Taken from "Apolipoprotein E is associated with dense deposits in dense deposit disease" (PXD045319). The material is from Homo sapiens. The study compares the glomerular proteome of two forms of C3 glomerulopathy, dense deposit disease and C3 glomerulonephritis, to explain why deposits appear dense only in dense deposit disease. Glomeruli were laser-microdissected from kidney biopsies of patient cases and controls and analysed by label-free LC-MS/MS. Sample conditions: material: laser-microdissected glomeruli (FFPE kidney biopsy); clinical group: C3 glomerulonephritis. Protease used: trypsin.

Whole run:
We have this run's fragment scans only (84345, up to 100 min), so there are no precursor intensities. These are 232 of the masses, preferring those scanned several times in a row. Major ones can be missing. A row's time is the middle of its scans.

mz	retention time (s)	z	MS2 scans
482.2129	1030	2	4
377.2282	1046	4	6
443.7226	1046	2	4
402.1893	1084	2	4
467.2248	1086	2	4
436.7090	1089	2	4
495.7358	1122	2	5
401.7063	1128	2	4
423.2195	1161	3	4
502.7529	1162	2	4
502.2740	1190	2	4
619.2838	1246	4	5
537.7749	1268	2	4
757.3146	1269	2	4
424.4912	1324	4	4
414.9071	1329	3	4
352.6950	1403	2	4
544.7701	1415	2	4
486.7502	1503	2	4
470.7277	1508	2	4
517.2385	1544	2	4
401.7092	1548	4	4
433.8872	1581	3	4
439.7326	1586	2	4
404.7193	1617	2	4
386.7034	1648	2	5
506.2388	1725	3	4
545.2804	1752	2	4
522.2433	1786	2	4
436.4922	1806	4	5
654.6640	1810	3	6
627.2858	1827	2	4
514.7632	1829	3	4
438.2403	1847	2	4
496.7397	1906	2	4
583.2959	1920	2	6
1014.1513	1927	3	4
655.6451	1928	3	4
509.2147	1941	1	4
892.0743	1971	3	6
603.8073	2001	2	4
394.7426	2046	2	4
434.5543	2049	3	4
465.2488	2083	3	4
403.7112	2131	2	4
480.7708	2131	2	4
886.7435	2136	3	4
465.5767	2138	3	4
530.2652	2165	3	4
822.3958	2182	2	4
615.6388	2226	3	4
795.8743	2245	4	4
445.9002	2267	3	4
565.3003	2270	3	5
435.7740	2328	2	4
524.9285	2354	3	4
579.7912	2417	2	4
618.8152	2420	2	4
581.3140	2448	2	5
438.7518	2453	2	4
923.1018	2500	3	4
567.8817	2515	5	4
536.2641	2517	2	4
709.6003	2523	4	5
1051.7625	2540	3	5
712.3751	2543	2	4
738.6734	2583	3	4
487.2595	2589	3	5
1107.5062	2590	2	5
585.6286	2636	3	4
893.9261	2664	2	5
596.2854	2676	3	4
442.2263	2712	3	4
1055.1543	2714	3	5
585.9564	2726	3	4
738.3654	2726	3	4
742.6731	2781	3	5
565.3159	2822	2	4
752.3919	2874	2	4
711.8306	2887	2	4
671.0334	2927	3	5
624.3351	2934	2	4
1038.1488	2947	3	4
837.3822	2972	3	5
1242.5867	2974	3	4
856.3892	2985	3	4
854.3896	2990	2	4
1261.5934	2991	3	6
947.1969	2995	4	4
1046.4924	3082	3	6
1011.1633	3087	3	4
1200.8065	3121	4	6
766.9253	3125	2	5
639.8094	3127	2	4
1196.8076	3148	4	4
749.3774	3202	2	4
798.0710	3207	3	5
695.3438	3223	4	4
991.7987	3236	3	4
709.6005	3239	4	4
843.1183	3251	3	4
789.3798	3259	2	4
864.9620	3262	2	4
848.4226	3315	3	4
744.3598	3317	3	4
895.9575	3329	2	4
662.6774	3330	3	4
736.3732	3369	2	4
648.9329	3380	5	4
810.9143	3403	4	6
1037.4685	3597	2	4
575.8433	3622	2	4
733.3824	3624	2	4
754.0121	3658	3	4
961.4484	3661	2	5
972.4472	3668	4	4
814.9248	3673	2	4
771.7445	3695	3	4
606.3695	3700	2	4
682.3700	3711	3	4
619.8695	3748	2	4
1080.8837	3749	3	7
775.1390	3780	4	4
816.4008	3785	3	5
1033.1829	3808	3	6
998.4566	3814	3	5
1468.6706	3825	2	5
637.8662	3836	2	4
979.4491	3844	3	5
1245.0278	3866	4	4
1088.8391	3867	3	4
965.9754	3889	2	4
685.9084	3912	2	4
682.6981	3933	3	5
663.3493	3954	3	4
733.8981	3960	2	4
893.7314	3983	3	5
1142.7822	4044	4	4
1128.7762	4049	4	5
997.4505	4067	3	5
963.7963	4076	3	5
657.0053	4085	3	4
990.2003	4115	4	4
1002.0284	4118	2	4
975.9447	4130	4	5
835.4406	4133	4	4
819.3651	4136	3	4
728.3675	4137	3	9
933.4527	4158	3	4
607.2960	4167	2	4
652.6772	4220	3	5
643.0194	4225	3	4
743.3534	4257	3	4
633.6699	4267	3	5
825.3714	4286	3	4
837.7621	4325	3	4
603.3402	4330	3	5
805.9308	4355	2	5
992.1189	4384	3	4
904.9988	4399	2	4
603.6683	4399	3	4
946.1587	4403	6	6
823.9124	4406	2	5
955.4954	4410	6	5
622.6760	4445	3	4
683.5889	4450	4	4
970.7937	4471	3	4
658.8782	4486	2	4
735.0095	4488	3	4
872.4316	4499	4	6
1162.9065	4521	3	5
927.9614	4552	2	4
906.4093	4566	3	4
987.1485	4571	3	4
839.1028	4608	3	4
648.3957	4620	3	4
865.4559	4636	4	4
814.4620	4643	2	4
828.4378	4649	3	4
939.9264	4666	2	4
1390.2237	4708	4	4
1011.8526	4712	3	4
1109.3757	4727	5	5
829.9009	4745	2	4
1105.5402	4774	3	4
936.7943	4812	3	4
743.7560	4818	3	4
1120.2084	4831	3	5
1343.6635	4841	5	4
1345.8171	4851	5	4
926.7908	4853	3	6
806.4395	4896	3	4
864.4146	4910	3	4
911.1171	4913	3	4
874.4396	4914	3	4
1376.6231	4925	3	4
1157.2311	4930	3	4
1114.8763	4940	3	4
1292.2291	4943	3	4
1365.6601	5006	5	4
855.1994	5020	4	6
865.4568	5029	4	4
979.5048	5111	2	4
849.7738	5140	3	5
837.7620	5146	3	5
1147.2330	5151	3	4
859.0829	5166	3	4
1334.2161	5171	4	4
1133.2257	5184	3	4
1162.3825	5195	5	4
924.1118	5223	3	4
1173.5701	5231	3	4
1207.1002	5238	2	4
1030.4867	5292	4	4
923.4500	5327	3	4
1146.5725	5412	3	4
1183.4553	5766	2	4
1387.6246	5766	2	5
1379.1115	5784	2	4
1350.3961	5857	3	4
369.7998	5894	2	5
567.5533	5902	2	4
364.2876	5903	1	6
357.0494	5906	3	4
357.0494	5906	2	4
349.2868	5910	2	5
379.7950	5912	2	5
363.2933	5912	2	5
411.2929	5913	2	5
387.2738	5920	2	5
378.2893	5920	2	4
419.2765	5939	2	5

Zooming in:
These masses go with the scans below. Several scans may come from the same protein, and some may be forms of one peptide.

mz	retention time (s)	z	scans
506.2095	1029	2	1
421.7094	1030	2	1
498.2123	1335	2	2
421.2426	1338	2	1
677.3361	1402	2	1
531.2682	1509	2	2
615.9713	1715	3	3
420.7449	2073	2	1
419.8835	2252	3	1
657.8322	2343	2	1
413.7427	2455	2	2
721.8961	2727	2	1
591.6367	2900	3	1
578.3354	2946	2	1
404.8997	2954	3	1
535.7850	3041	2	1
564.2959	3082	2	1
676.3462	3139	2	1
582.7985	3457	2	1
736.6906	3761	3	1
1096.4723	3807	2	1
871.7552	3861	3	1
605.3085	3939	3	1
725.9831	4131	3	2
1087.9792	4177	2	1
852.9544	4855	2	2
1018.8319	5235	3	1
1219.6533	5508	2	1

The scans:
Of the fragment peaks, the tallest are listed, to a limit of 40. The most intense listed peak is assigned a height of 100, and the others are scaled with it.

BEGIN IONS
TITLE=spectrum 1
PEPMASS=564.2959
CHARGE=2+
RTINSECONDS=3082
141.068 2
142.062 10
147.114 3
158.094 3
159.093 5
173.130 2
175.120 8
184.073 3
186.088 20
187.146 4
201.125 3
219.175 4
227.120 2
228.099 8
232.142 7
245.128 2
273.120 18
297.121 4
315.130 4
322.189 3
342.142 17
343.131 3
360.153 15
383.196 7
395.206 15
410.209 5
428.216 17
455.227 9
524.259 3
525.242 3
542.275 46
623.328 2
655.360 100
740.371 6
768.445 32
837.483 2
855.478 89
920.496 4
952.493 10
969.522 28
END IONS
Sequences that fit: {"(cam)-TNSILFYGR": "85%"}
Ion assignments:
175.120 y1 +R
232.142 y2 +G
395.206 y3 +Y
542.275 y4 +F
655.360 y5 +L
768.445 y6 +I
855.478 y7 +S
969.522 y8 +N
273.120 b2 +(cam)-TN
360.153 b3 +S
158.094 y1-NH3
952.493 y8-NH3
342.142 b3-H2O
455.227 b4-H2O
245.128 a2
173.130 int(SI-CO)
201.125 int(SI)

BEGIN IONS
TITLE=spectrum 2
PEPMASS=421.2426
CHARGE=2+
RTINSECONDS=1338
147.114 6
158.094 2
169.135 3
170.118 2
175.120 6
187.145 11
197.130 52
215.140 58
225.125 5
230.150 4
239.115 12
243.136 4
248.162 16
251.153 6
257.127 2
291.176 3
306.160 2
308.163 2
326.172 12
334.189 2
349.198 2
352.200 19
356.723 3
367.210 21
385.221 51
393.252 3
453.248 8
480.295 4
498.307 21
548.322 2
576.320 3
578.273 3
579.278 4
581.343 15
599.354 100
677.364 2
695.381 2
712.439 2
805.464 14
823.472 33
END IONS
Sequences that fit: {"EITIHTK": "99%"}
Ion assignments:
147.114 y1 +K
248.162 y2 +T
385.221 y3 +H
498.307 y4 +I
599.354 y5 +T
712.439 y6 +I
356.723 y6++
243.136 b2 +EI
695.381 b6
230.150 y2-H2O
367.210 y3-H2O
480.295 y4-H2O
581.343 y5-H2O
291.176 y5-H2O++
225.125 b2-H2O
326.172 b3-H2O
576.320 b5-H2O
677.364 b6-H2O
215.140 a2
239.115 int(HT)
251.153 int(IH)
334.189 int(TIH-H2O)
352.200 int(TIH)
453.248 int(TIHT)

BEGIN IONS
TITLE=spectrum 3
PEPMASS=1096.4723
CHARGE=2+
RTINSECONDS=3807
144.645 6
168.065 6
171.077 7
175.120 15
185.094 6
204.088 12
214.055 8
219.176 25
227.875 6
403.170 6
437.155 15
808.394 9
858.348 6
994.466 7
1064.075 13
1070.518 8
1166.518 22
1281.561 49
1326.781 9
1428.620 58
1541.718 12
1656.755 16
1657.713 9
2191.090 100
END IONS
Sequences that fit: {"TMGM(ox)VDIFN(deam)GDADLSGMTGSR": "45%", "TM(ox)GMVDIFN(deam)GDADLSGMTGSR": "45%"}
Positional isomers that this scan does not fully resolve.
Ion assignments for the leading candidate:
175.120 y1 +R
808.394 y8
994.466 y10 +AD
1166.518 y12 +GD
1281.561 y13 +N(deam)
1428.620 y14 +F
1541.718 y15 +I
1656.755 y16 +D
437.155 b4

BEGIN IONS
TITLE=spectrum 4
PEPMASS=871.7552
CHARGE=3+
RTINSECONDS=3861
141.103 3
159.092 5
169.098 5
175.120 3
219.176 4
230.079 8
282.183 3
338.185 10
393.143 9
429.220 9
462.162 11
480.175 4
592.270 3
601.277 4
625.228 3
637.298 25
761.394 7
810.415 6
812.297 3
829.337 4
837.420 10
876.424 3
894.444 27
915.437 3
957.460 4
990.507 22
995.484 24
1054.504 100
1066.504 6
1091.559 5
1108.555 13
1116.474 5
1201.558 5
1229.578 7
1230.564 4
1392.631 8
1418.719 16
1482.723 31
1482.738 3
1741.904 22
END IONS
Sequences that fit: {"ALTPQC(cam)GSGEDLYILTGTVPSDYR": "90%"}
Ion assignments:
175.120 y1 +R
338.185 y2 +Y
637.298 y5 +PSD
837.420 y7 +TV
894.444 y8 +G
995.484 y9 +T
1108.555 y10 +L
1741.904 y15
1116.474 b11
1392.631 b13 +LY
876.424 y8-H2O
1091.559 y10-NH3

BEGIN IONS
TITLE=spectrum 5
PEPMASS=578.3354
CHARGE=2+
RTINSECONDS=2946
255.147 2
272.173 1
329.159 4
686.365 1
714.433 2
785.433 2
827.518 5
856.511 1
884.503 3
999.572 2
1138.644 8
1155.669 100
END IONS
Sequences that fit: {"RGDLPFVVPR": "99%"}
Ion assignments:
272.173 y2 +PR
714.433 y6
827.518 y7 +L
999.572 y9 +GD
329.159 b3 +RGD
686.365 b6 +LPF
785.433 b7 +V
884.503 b8 +V
255.147 y2-NH3
856.511 a8
1155.669 precursor

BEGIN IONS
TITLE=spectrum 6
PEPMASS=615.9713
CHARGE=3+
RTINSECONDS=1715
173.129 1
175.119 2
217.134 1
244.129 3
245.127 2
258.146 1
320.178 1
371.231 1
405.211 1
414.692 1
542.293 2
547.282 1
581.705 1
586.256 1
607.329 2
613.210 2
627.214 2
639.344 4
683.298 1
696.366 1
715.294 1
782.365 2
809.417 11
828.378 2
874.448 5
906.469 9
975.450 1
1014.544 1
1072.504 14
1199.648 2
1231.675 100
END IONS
Sequences that fit: {"TGP(ox)P(ox)GPSGISGPP(ox)GPP(ox)GPAGK": "20%", "TGPP(ox)GP(ox)SGISGPP(ox)GPP(ox)GPAGK": "20%"}
Positional isomers that this scan does not fully resolve.
Ion assignments for the leading candidate:
542.293 y6
639.344 y7 +P
320.178 y7++
696.366 y8 +G
809.417 y9 +P(ox)
405.211 y9++
906.469 y10 +P
683.298 b8
258.146 y3-NH3
244.129 a3

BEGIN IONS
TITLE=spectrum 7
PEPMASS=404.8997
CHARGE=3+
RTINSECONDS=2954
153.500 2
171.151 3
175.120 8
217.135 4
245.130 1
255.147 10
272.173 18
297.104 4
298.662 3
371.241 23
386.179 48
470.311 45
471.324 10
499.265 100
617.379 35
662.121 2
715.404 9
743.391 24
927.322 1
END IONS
Against scan 5, this peptide measures about 57.02 Da heavier. The peaks in common include scan 5's y2. Moved by the same mass: scan 5's b3 to 386.179, b6 to 743.391.
Sequences that fit: {"(cam)-RGDLPFVVPR": "70%"}
Ion assignments:
175.120 y1 +R
272.173 y2 +P
371.241 y3 +V
470.311 y4 +V
617.379 y5 +F
386.179 b3 +(cam)-RGD
499.265 b4 +L
298.662 b5++ +P
743.391 b6 +F
255.147 y2-NH3
217.135 int(PF-CO)
245.130 int(PF)

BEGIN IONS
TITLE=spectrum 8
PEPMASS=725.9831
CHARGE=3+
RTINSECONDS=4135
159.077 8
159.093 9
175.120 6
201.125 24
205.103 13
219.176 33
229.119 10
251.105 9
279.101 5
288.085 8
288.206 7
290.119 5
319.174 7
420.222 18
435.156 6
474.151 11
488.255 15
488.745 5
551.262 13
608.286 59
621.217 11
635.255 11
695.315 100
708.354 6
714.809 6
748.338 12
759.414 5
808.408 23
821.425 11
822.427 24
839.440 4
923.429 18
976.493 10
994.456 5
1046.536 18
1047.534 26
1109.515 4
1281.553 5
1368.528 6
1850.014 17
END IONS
Sequences that fit: {"TMGMVDIFN(deam)GDADLSGMTGSR": "95%"}
Ion assignments:
175.120 y1 +R
319.174 y3 +GS
420.222 y4 +T
551.262 y5 +M
608.286 y6 +G
695.315 y7 +S
808.408 y8 +L
923.429 y9 +D
994.456 y10 +A
1281.553 y13 +N(deam)GD
714.809 y14++ +F
290.119 b3 +TMG
635.255 b6 +MVD
748.338 b7 +I
205.103 a2
159.077 int(TG)
201.125 int(LS)
229.119 int(DI)
288.085 int(N(deam)GD)
435.156 int(FN(deam)GD)

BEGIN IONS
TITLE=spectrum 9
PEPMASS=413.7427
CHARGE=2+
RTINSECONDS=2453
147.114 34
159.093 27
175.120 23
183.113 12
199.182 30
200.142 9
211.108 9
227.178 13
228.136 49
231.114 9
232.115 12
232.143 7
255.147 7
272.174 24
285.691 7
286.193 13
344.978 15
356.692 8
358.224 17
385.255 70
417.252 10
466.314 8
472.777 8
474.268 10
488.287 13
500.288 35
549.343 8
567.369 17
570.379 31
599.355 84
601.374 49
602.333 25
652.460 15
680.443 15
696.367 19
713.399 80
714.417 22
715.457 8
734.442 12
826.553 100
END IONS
Sequences that fit: {"LNVN(deam)LPR": "99%"}
Ion assignments:
175.120 y1 +R
272.174 y2 +P
385.255 y3 +L
500.288 y4 +N(deam)
599.355 y5 +V
713.399 y6 +N
228.136 b2 +LN
255.147 y2-NH3
696.367 y6-NH3
211.108 b2-NH3
200.142 a2

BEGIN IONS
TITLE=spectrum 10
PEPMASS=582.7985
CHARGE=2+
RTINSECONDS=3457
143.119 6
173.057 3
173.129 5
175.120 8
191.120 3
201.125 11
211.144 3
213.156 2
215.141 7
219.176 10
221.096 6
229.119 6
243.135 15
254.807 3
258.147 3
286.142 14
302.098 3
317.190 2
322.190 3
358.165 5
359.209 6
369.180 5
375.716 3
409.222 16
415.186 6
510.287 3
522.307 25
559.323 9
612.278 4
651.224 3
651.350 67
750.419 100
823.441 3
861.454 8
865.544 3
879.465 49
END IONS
Sequences that fit: {"GDLEVELSFR": "99%"}
Ion assignments:
175.120 y1 +R
322.190 y2 +F
409.222 y3 +S
522.307 y4 +L
651.350 y5 +E
750.419 y6 +V
375.716 y6++
879.465 y7 +E
173.057 b2 +GD
286.142 b3 +L
415.186 b4 +E
861.454 y7-H2O
258.147 a3
173.129 int(LS-CO)
201.125 int(LS)
215.141 int(LE-CO)
229.119 int(DL)
243.135 int(LE)
358.165 int(DLE)

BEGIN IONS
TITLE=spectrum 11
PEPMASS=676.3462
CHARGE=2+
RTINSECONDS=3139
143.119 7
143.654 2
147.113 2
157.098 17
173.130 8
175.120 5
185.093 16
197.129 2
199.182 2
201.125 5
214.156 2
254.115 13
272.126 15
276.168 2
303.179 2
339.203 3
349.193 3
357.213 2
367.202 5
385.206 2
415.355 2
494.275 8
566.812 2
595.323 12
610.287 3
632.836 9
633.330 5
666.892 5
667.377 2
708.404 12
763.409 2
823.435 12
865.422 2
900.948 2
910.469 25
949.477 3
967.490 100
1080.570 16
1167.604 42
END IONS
Sequences that fit: {"SPSLGSDLTFATR": "99%"}
Ion assignments:
175.120 y1 +R
276.168 y2 +T
494.275 y4 +FA
595.323 y5 +T
708.404 y6 +L
823.435 y7 +D
910.469 y8 +S
967.490 y9 +G
1080.570 y10 +L
1167.604 y11 +S
632.836 y12++ +P
185.093 b2 +SP
272.126 b3 +S
385.206 b4 +L
949.477 y9-H2O
254.115 b3-H2O
367.202 b4-H2O
157.098 a2
357.213 a4
173.130 int(SL-CO)
201.125 int(SL)

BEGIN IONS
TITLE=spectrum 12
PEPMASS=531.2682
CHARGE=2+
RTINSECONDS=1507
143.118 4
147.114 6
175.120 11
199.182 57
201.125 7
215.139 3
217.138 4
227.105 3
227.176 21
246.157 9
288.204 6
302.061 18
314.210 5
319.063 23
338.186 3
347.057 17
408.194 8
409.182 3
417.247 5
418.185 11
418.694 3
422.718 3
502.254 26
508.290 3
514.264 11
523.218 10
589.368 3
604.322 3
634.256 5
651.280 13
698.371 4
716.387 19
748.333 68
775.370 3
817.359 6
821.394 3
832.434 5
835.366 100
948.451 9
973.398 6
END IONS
Sequences that fit: {"LISPQDC(cam)TK": "99%"}
Ion assignments:
147.114 y1 +K
408.194 y3 +C(cam)T
523.218 y4 +D
651.280 y5 +Q
748.333 y6 +P
835.366 y7 +S
418.185 y7++
948.451 y8 +I
227.176 b2 +LI
314.210 b3 +S
634.256 y5-NH3
817.359 y7-H2O
409.182 y7-H2O++
199.182 a2
201.125 int(IS)

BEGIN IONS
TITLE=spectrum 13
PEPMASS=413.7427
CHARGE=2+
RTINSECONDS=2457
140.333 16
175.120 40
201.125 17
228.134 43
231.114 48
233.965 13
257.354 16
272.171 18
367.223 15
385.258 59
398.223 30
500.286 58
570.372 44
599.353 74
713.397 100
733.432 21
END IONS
The same precursor as scan 9 and at about the same time. The peaks in common include scan 9's b2, y1, y2, y3, y4, y5 and y6.
Sequences that fit: {"LNVN(deam)LPR": "99%"}
Ion assignments:
175.120 y1 +R
272.171 y2 +P
385.258 y3 +L
500.286 y4 +N(deam)
599.353 y5 +V
713.397 y6 +N
228.134 b2 +LN

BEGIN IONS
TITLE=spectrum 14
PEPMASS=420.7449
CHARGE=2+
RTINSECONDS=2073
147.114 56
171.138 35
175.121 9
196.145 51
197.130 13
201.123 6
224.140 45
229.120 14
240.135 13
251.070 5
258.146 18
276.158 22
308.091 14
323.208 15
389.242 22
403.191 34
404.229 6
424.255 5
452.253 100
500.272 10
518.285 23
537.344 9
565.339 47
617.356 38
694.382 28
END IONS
Sequences that fit: {"EPKPLEK": "60%"}
Ion assignments:
147.114 y1 +K
276.158 y2 +E
389.242 y3 +L
452.253 b4
565.339 b5 +L
694.382 b6 +E
258.146 y2-H2O
537.344 a5
323.208 int(PKP)

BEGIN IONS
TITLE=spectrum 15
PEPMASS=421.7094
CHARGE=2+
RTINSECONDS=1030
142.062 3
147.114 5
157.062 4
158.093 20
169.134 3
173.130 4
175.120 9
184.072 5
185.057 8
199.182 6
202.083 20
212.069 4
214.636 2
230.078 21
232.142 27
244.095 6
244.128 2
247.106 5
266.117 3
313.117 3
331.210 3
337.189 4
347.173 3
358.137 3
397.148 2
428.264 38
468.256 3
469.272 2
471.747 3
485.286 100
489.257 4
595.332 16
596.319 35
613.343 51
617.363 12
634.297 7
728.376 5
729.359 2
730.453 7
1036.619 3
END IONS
Sequences that fit: {"(cam)-GDQGPVGR": "90%"}
Ion assignments:
175.120 y1 +R
232.142 y2 +G
331.210 y3 +V
428.264 y4 +P
214.636 y4++
485.286 y5 +G
613.343 y6 +Q
728.376 y7 +D
230.078 b2 +(cam)-GD
358.137 b3 +Q
158.093 y1-NH3
468.256 y5-NH3
596.319 y6-NH3
212.069 b2-H2O
397.148 b4-H2O
202.083 a2
244.095 int(DQ)

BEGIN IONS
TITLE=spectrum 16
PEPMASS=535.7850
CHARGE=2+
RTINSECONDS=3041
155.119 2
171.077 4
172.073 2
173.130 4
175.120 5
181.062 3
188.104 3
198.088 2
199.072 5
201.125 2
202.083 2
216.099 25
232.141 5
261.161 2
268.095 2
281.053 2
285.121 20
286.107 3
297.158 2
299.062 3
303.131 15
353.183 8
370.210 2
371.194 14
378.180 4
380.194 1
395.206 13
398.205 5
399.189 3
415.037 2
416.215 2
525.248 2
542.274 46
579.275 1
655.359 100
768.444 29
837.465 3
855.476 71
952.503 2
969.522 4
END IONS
Relative to scan 1, this peptide measures about 57.02 Da lighter. Shared peaks include that scan's y1, y2, y3, y4, y5, y6, y7 and y8. Shifted by that mass: scan 1's b2 to 216.099, b3 to 303.131.
Sequences that fit: {"TNSILFYGR": "99%"}
Ion assignments:
175.120 y1 +R
232.141 y2 +G
395.206 y3 +Y
542.274 y4 +F
655.359 y5 +L
768.444 y6 +I
855.476 y7 +S
969.522 y8 +N
216.099 b2 +TN
303.131 b3 +S
416.215 b4 +I
378.180 y3-NH3
525.248 y4-NH3
837.465 y7-H2O
198.088 b2-H2O
199.072 b2-NH3
285.121 b3-H2O
286.107 b3-NH3
398.205 b4-H2O
399.189 b4-NH3
188.104 a2
173.130 int(SI-CO)
201.125 int(SI)
202.083 int(NS)
261.161 int(LF)

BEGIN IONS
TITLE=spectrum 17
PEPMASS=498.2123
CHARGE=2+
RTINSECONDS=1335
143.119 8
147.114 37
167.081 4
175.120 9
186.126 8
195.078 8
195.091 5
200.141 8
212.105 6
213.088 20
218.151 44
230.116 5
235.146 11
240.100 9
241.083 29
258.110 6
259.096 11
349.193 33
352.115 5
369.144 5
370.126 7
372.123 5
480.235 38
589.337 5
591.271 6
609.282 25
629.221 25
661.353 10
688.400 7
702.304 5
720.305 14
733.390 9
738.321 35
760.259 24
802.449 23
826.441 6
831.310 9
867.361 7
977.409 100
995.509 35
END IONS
Sequences that fit: {"QEEEMMAK": "99%"}
Ion assignments:
147.114 y1 +K
218.151 y2 +A
349.193 y3 +M
480.235 y4 +M
609.282 y5 +E
738.321 y6 +E
867.361 y7 +E
258.110 b2 +QE
200.141 y2-H2O
591.271 y5-H2O
720.305 y6-H2O
240.100 b2-H2O
241.083 b2-NH3
369.144 b3-H2O
370.126 b3-NH3
629.221 b5-H2O
831.310 b7-H2O
230.116 a2
259.096 int(EE)

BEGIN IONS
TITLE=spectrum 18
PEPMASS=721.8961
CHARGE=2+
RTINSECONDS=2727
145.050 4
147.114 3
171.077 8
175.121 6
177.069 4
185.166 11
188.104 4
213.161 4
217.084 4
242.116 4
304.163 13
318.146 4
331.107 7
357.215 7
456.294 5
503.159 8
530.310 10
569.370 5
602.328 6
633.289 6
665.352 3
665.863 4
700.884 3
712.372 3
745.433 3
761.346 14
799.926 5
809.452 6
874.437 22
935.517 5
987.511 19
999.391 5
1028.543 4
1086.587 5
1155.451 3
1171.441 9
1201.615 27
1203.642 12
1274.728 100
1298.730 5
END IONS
Sequences that fit: {"LKDVLLQVDDER": "99%"}
Ion assignments:
175.121 y1 +R
304.163 y2 +E
633.289 y5 +VDD
761.346 y6 +Q
874.437 y7 +L
987.511 y8 +L
1086.587 y9 +V
1201.615 y10 +D
665.352 y11++ +K
357.215 b3 +LKD
569.370 b5 +VL

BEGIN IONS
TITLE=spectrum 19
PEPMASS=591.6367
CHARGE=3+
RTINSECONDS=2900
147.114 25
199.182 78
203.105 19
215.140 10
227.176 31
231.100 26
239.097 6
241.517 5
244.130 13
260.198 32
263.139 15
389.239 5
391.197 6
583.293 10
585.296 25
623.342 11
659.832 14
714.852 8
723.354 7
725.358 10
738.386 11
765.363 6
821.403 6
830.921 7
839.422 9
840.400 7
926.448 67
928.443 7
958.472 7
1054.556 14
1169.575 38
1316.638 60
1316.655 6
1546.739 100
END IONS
Sequences that fit: {"LLTEFN(deam)KSTDAYELK": "99%"}
Ion assignments:
147.114 y1 +K
260.198 y2 +L
389.239 y3 +E
623.342 y5 +AY
738.386 y6 +D
839.422 y7 +T
926.448 y8 +S
1054.556 y9 +K
1169.575 y10 +N(deam)
585.296 y10++
1316.638 y11 +F
723.354 y12++ +E
1546.739 y13 +T
227.176 b2 +LL
821.403 y7-H2O
765.363 y13-NH3++
199.182 a2
203.105 int(TE-CO)
215.140 int(LT)
231.100 int(TE)
244.130 int(N(deam)K)

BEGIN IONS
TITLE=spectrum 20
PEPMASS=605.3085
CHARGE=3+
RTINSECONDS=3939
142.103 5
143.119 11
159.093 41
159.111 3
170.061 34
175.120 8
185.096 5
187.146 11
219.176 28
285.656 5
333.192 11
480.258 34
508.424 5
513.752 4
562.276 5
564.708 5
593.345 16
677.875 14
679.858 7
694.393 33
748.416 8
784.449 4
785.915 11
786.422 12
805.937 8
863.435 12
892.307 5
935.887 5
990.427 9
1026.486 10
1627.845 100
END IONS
Sequences that fit: {"WGTDEEK(me)FITIFGTR": "60%", "WGTDEE(me)KFITIFGTR": "15%", "WGTDE(me)EKFITIFGTR": "15%"}
Positional isomers that this scan does not fully resolve.
Ion assignments for the leading candidate:
175.120 y1 +R
333.192 y3 +GT
480.258 y4 +F
593.345 y5 +I
694.393 y6 +T
677.875 y11++
785.915 y13++ +TD
1627.845 y14 +G
990.427 b8-NH3
159.093 immonium W
786.422 y13++ 13C

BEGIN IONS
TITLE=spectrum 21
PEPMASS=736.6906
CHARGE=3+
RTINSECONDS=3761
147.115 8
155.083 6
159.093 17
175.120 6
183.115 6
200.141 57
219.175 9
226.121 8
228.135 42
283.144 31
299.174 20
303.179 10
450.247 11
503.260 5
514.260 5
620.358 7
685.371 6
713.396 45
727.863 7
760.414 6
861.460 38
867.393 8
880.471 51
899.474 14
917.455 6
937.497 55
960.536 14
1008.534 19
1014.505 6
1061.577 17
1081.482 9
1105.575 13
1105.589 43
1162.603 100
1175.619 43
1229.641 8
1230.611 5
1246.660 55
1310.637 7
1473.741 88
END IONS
Sequences that fit: {"AEHSVDIDVDIDWPIAEQR": "90%"}
Ion assignments:
175.120 y1 +R
303.179 y2 +Q
503.260 y4 +AE
713.396 y6 +PI
899.474 y7 +W
450.247 y7++
1014.505 y8 +D
867.393 b8
1081.482 b10 +VD
159.093 immonium W
Probably mixed in: NLANTVTEEILEK/2 at m/z 737.39, with y1 147.115, b2 228.135, b3 299.174, y6 760.414, y7 861.460, y8 960.536, y9 1061.577, y10 1175.619, y11 1246.660

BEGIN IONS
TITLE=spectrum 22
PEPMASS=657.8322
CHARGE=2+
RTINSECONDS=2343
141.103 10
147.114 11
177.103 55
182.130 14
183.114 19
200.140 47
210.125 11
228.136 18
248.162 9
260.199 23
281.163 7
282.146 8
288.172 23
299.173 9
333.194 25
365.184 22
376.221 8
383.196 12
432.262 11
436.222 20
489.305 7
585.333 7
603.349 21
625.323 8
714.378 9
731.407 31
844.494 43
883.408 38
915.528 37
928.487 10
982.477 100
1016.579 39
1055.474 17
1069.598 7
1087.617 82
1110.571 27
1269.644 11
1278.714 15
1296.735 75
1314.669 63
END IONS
Sequences that fit: {"(cam)-FKVEESYDLK": "80%"}
Ion assignments:
147.114 y1 +K
260.199 y2 +L
625.323 y5 +SYD
883.408 y7 +EE
982.477 y8 +V
1110.571 y9 +K
333.194 b2 +(cam)-FK
432.262 b3 +V
1055.474 b8
177.103 a1
1314.669 precursor

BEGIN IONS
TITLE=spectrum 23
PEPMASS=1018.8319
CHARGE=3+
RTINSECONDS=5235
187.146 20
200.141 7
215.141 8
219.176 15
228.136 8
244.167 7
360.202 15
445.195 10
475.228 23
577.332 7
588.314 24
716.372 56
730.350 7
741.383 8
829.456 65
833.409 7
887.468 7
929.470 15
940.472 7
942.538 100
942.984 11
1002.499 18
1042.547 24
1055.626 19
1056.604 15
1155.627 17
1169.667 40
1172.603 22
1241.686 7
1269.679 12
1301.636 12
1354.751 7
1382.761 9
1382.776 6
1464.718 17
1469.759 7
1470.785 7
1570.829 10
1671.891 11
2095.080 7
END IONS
Sequences that fit: no reliable match

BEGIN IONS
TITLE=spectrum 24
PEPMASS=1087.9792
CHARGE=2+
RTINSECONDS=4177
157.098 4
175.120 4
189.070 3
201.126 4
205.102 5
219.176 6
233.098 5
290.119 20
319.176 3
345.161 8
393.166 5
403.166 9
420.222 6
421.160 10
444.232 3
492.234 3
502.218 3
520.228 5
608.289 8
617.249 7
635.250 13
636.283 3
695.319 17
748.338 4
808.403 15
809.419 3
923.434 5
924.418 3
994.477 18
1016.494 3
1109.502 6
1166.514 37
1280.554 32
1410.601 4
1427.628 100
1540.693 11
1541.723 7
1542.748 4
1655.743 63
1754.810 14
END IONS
Against scan 8, the neutral mass is about 0.98 Da lighter. Recurring here: that scan's y1, y3, y4, y6, y7, y8, y9 and y10. Moved by the same mass: scan 8's y13 to 1280.554.
Sequences that fit: {"TMGMVDIFNGDADLSGMTGSR": "99%"}
Ion assignments:
175.120 y1 +R
319.176 y3 +GS
420.222 y4 +T
608.289 y6 +GM
695.319 y7 +S
808.403 y8 +L
923.434 y9 +D
994.477 y10 +A
1109.502 y11 +D
1166.514 y12 +G
1280.554 y13 +N
1427.628 y14 +F
1540.693 y15 +I
1655.743 y16 +D
1754.810 y17 +V
233.098 b2 +TM
290.119 b3 +G
421.160 b4 +M
520.228 b5 +V
635.250 b6 +D
748.338 b7 +I
1410.601 y14-NH3
502.218 b5-H2O
617.249 b6-H2O
205.102 a2
393.166 a4
492.234 a5
189.070 int(MG)
201.126 int(LS)
403.166 int(GMVD)

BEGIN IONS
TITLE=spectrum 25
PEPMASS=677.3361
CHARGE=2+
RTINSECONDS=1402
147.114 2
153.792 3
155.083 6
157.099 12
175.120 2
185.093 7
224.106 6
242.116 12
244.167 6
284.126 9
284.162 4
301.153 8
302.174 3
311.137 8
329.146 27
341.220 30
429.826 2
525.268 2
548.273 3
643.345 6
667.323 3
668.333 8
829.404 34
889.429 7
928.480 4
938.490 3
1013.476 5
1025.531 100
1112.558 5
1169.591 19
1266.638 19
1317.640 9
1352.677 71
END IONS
Sequences that fit: {"SPGSPVGEGTGSPPK": "99%"}
Ion assignments:
147.114 y1 +K
244.167 y2 +P
341.220 y3 +P
643.345 y7
829.404 y9 +GE
928.480 y10 +V
1025.531 y11 +P
1112.558 y12 +S
1169.591 y13 +G
1266.638 y14 +P
185.093 b2 +SP
242.116 b3 +G
329.146 b4 +S
525.268 b6 +PV
548.273 y12-NH3++
224.106 b3-H2O
311.137 b4-H2O
157.099 a2
301.153 a4
668.333 precursor-H2O++
155.083 int(PG)
284.162 int(SPV)

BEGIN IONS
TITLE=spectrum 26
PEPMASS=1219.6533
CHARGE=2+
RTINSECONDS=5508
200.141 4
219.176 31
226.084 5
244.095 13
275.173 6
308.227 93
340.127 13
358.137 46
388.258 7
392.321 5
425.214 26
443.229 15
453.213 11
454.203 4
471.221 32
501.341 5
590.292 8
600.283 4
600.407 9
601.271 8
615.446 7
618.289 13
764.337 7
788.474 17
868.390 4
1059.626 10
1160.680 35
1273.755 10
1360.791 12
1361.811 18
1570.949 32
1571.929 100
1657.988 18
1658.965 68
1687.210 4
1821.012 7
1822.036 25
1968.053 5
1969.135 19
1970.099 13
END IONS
Sequences that fit: {"ENNIFYSPISITSALGMVLLGAK": "99%"}
Ion assignments:
275.173 y3 +GAK
388.258 y4 +L
501.341 y5 +L
600.407 y6 +V
788.474 y8 +GM
1059.626 y11 +SAL
1160.680 y12 +T
1273.755 y13 +I
1360.791 y14 +S
1570.949 y16 +PI
1657.988 y17 +S
1821.012 y18 +Y
1968.053 y19 +F
244.095 b2 +EN
358.137 b3 +N
471.221 b4 +I
618.289 b5 +F
868.390 b7 +YS
200.141 y2-H2O
226.084 b2-H2O
340.127 b3-H2O
453.213 b4-H2O
600.283 b5-H2O
601.271 b5-NH3
764.337 b6-NH3
443.229 a4
590.292 a5

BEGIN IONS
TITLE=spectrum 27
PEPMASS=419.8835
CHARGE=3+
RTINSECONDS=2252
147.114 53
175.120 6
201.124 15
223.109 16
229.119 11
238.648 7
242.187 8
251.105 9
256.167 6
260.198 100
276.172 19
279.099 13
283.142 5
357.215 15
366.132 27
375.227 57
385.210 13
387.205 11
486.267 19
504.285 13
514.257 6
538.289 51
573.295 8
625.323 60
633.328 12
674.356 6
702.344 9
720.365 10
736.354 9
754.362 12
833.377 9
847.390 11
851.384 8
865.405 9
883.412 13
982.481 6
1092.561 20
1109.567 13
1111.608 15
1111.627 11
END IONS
Sequences that fit: {"FKVEESYDLK": "99%"}
Ion assignments:
147.114 y1 +K
260.198 y2 +L
375.227 y3 +D
538.289 y4 +Y
625.323 y5 +S
754.362 y6 +E
982.481 y8 +VE
276.172 b2 +FK
504.285 b4 +VE
633.328 b5 +E
720.365 b6 +S
242.187 y2-H2O
357.215 y3-H2O
736.354 y6-H2O
1092.561 y9-H2O
486.267 b4-H2O
702.344 b6-H2O
865.405 b7-H2O
201.124 int(VE-CO)
223.109 int(SY-CO)
229.119 int(VE)
251.105 int(SY)
279.099 int(YD)
366.132 int(SYD)

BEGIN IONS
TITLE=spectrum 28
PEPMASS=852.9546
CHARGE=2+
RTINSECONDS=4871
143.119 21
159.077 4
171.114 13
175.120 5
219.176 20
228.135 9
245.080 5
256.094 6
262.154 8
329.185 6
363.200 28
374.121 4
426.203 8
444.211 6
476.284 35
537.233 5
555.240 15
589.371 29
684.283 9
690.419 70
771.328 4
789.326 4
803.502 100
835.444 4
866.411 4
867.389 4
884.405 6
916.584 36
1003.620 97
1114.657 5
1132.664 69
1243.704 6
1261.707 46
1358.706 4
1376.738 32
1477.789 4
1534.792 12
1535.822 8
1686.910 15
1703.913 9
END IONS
Sequences that fit: {"GLGTDEESILTLLTSR": "99%"}
Ion assignments:
175.120 y1 +R
262.154 y2 +S
363.200 y3 +T
476.284 y4 +L
589.371 y5 +L
690.419 y6 +T
803.502 y7 +L
916.584 y8 +I
1003.620 y9 +S
1132.664 y10 +E
1261.707 y11 +E
1376.738 y12 +D
1477.789 y13 +T
1534.792 y14 +G
171.114 b2 +GL
228.135 b3 +G
329.185 b4 +T
444.211 b5 +D
789.326 b8 +EES
1114.657 y10-H2O
1243.704 y11-H2O
426.203 b5-H2O
555.240 b6-H2O
684.283 b7-H2O
771.328 b8-H2O
884.405 b9-H2O
143.119 a2
159.077 int(GT)
245.080 int(DE)
374.121 int(DEE)

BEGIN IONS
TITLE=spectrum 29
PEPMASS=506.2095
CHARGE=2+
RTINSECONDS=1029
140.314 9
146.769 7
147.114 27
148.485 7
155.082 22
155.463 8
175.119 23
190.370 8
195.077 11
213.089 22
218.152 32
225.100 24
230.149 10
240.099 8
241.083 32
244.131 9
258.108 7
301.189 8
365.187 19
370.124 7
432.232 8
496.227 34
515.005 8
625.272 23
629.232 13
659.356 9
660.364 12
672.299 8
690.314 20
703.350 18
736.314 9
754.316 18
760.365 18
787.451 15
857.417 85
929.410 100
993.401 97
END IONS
Compared with scan 17, this peptide measures about 15.99 Da heavier. The peaks in common include that scan's b2, y1 and y2. Shifted by that mass: scan 17's y3 to 365.187, y4 to 496.227, y5 to 625.272, y6 to 754.316.
Sequences that fit: {"QEEEMM(ox)AK": "90%", "QEEEM(ox)MAK": "5%"}
Positional isomers that this scan does not fully resolve.
Ion assignments for the leading candidate:
147.114 y1 +K
218.152 y2 +A
365.187 y3 +M(ox)
496.227 y4 +M
625.272 y5 +E
754.316 y6 +E
258.108 b2 +QE
301.189 y3-CH4SO
432.232 y4-CH4SO
690.314 y6-CH4SO
240.099 b2-H2O
241.083 b2-NH3
370.124 b3-NH3
629.232 b5-H2O

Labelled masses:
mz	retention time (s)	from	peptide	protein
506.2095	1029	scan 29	QEEEMM(ox)AK (site uncertain)	MYH9
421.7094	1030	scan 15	(cam)-GDQGPVGR	COL1A2
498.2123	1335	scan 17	QEEEMMAK	MYH9
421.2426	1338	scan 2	EITIHTK	PODXL
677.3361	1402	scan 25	SPGSPVGEGTGSPPK	ADD1
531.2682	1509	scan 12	LISPQDC(cam)TK	KLK7
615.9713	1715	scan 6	TGP(ox)P(ox)GPSGISGPP(ox)GPP(ox)GPAGK (only a guess)	COL1A2, if the peptide is right
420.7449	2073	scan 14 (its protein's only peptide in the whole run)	EPKPLEK (uncertain)	DNAJC12, if the peptide is right (rests on one peptide)
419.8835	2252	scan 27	FKVEESYDLK	SERPINB3
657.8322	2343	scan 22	(cam)-FKVEESYDLK (uncertain)	SERPINB3, if the peptide is right
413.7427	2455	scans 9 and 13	LNVN(deam)LPR	PLCH1 (or a close relative)
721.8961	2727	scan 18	LKDVLLQVDDER	MYH9
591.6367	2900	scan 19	LLTEFN(deam)KSTDAYELK	SERPINB3 (or a close relative)
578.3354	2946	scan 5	RGDLPFVVPR	MYH9
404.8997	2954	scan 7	(cam)-RGDLPFVVPR (uncertain)	MYH9, if the peptide is right
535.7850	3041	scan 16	TNSILFYGR	SERPINB3 (or a close relative)
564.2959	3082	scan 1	(cam)-TNSILFYGR	SERPINB3 (or a close relative)
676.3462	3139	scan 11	SPSLGSDLTFATR	SNTB2
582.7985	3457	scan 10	GDLEVELSFR	SORBS3
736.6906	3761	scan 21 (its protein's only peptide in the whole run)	AEHSVDIDVDIDWPIAEQR	CMAS (rests on one peptide)
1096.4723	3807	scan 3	TMGM(ox)VDIFN(deam)GDADLSGMTGSR (site uncertain)	SERPINB3
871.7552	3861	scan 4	ALTPQC(cam)GSGEDLYILTGTVPSDYR	ENDOD1
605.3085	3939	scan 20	WGTDEEK(me)FITIFGTR (site uncertain)	ANXA5
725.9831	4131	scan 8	TMGMVDIFN(deam)GDADLSGMTGSR	SERPINB3
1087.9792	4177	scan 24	TMGMVDIFNGDADLSGMTGSR	SERPINB3
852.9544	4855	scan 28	GLGTDEESILTLLTSR	ANXA5
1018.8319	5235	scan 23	unassigned	-
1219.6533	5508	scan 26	ENNIFYSPISITSALGMVLLGAK	SERPINB3 (or a close relative)

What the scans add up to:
- Scans 1, 3, 8, 16, 19, 24, 26 and 27: 5 peptides of Serpin B3 (SERPINB3, P29508). These scans cover residues 24-46, 88-102, 287-296, 301-321 and 378-386 of its 390 residues. 3 of the peptides could also come from a close relative. Scan 22 may belong here too.
- Scans 5, 17, 18 and 29: 3 peptides of Myosin-9 (MYH9, P35579). These scans cover residues 843-850, 1844-1855 and 1923-1932 of its 1960 residues. Scan 7 may belong here too.
- Scans 20 and 28: 2 peptides of Annexin A5 (ANXA5, P08758). These scans cover residues 30-45 and 187-201 of its 320 residues.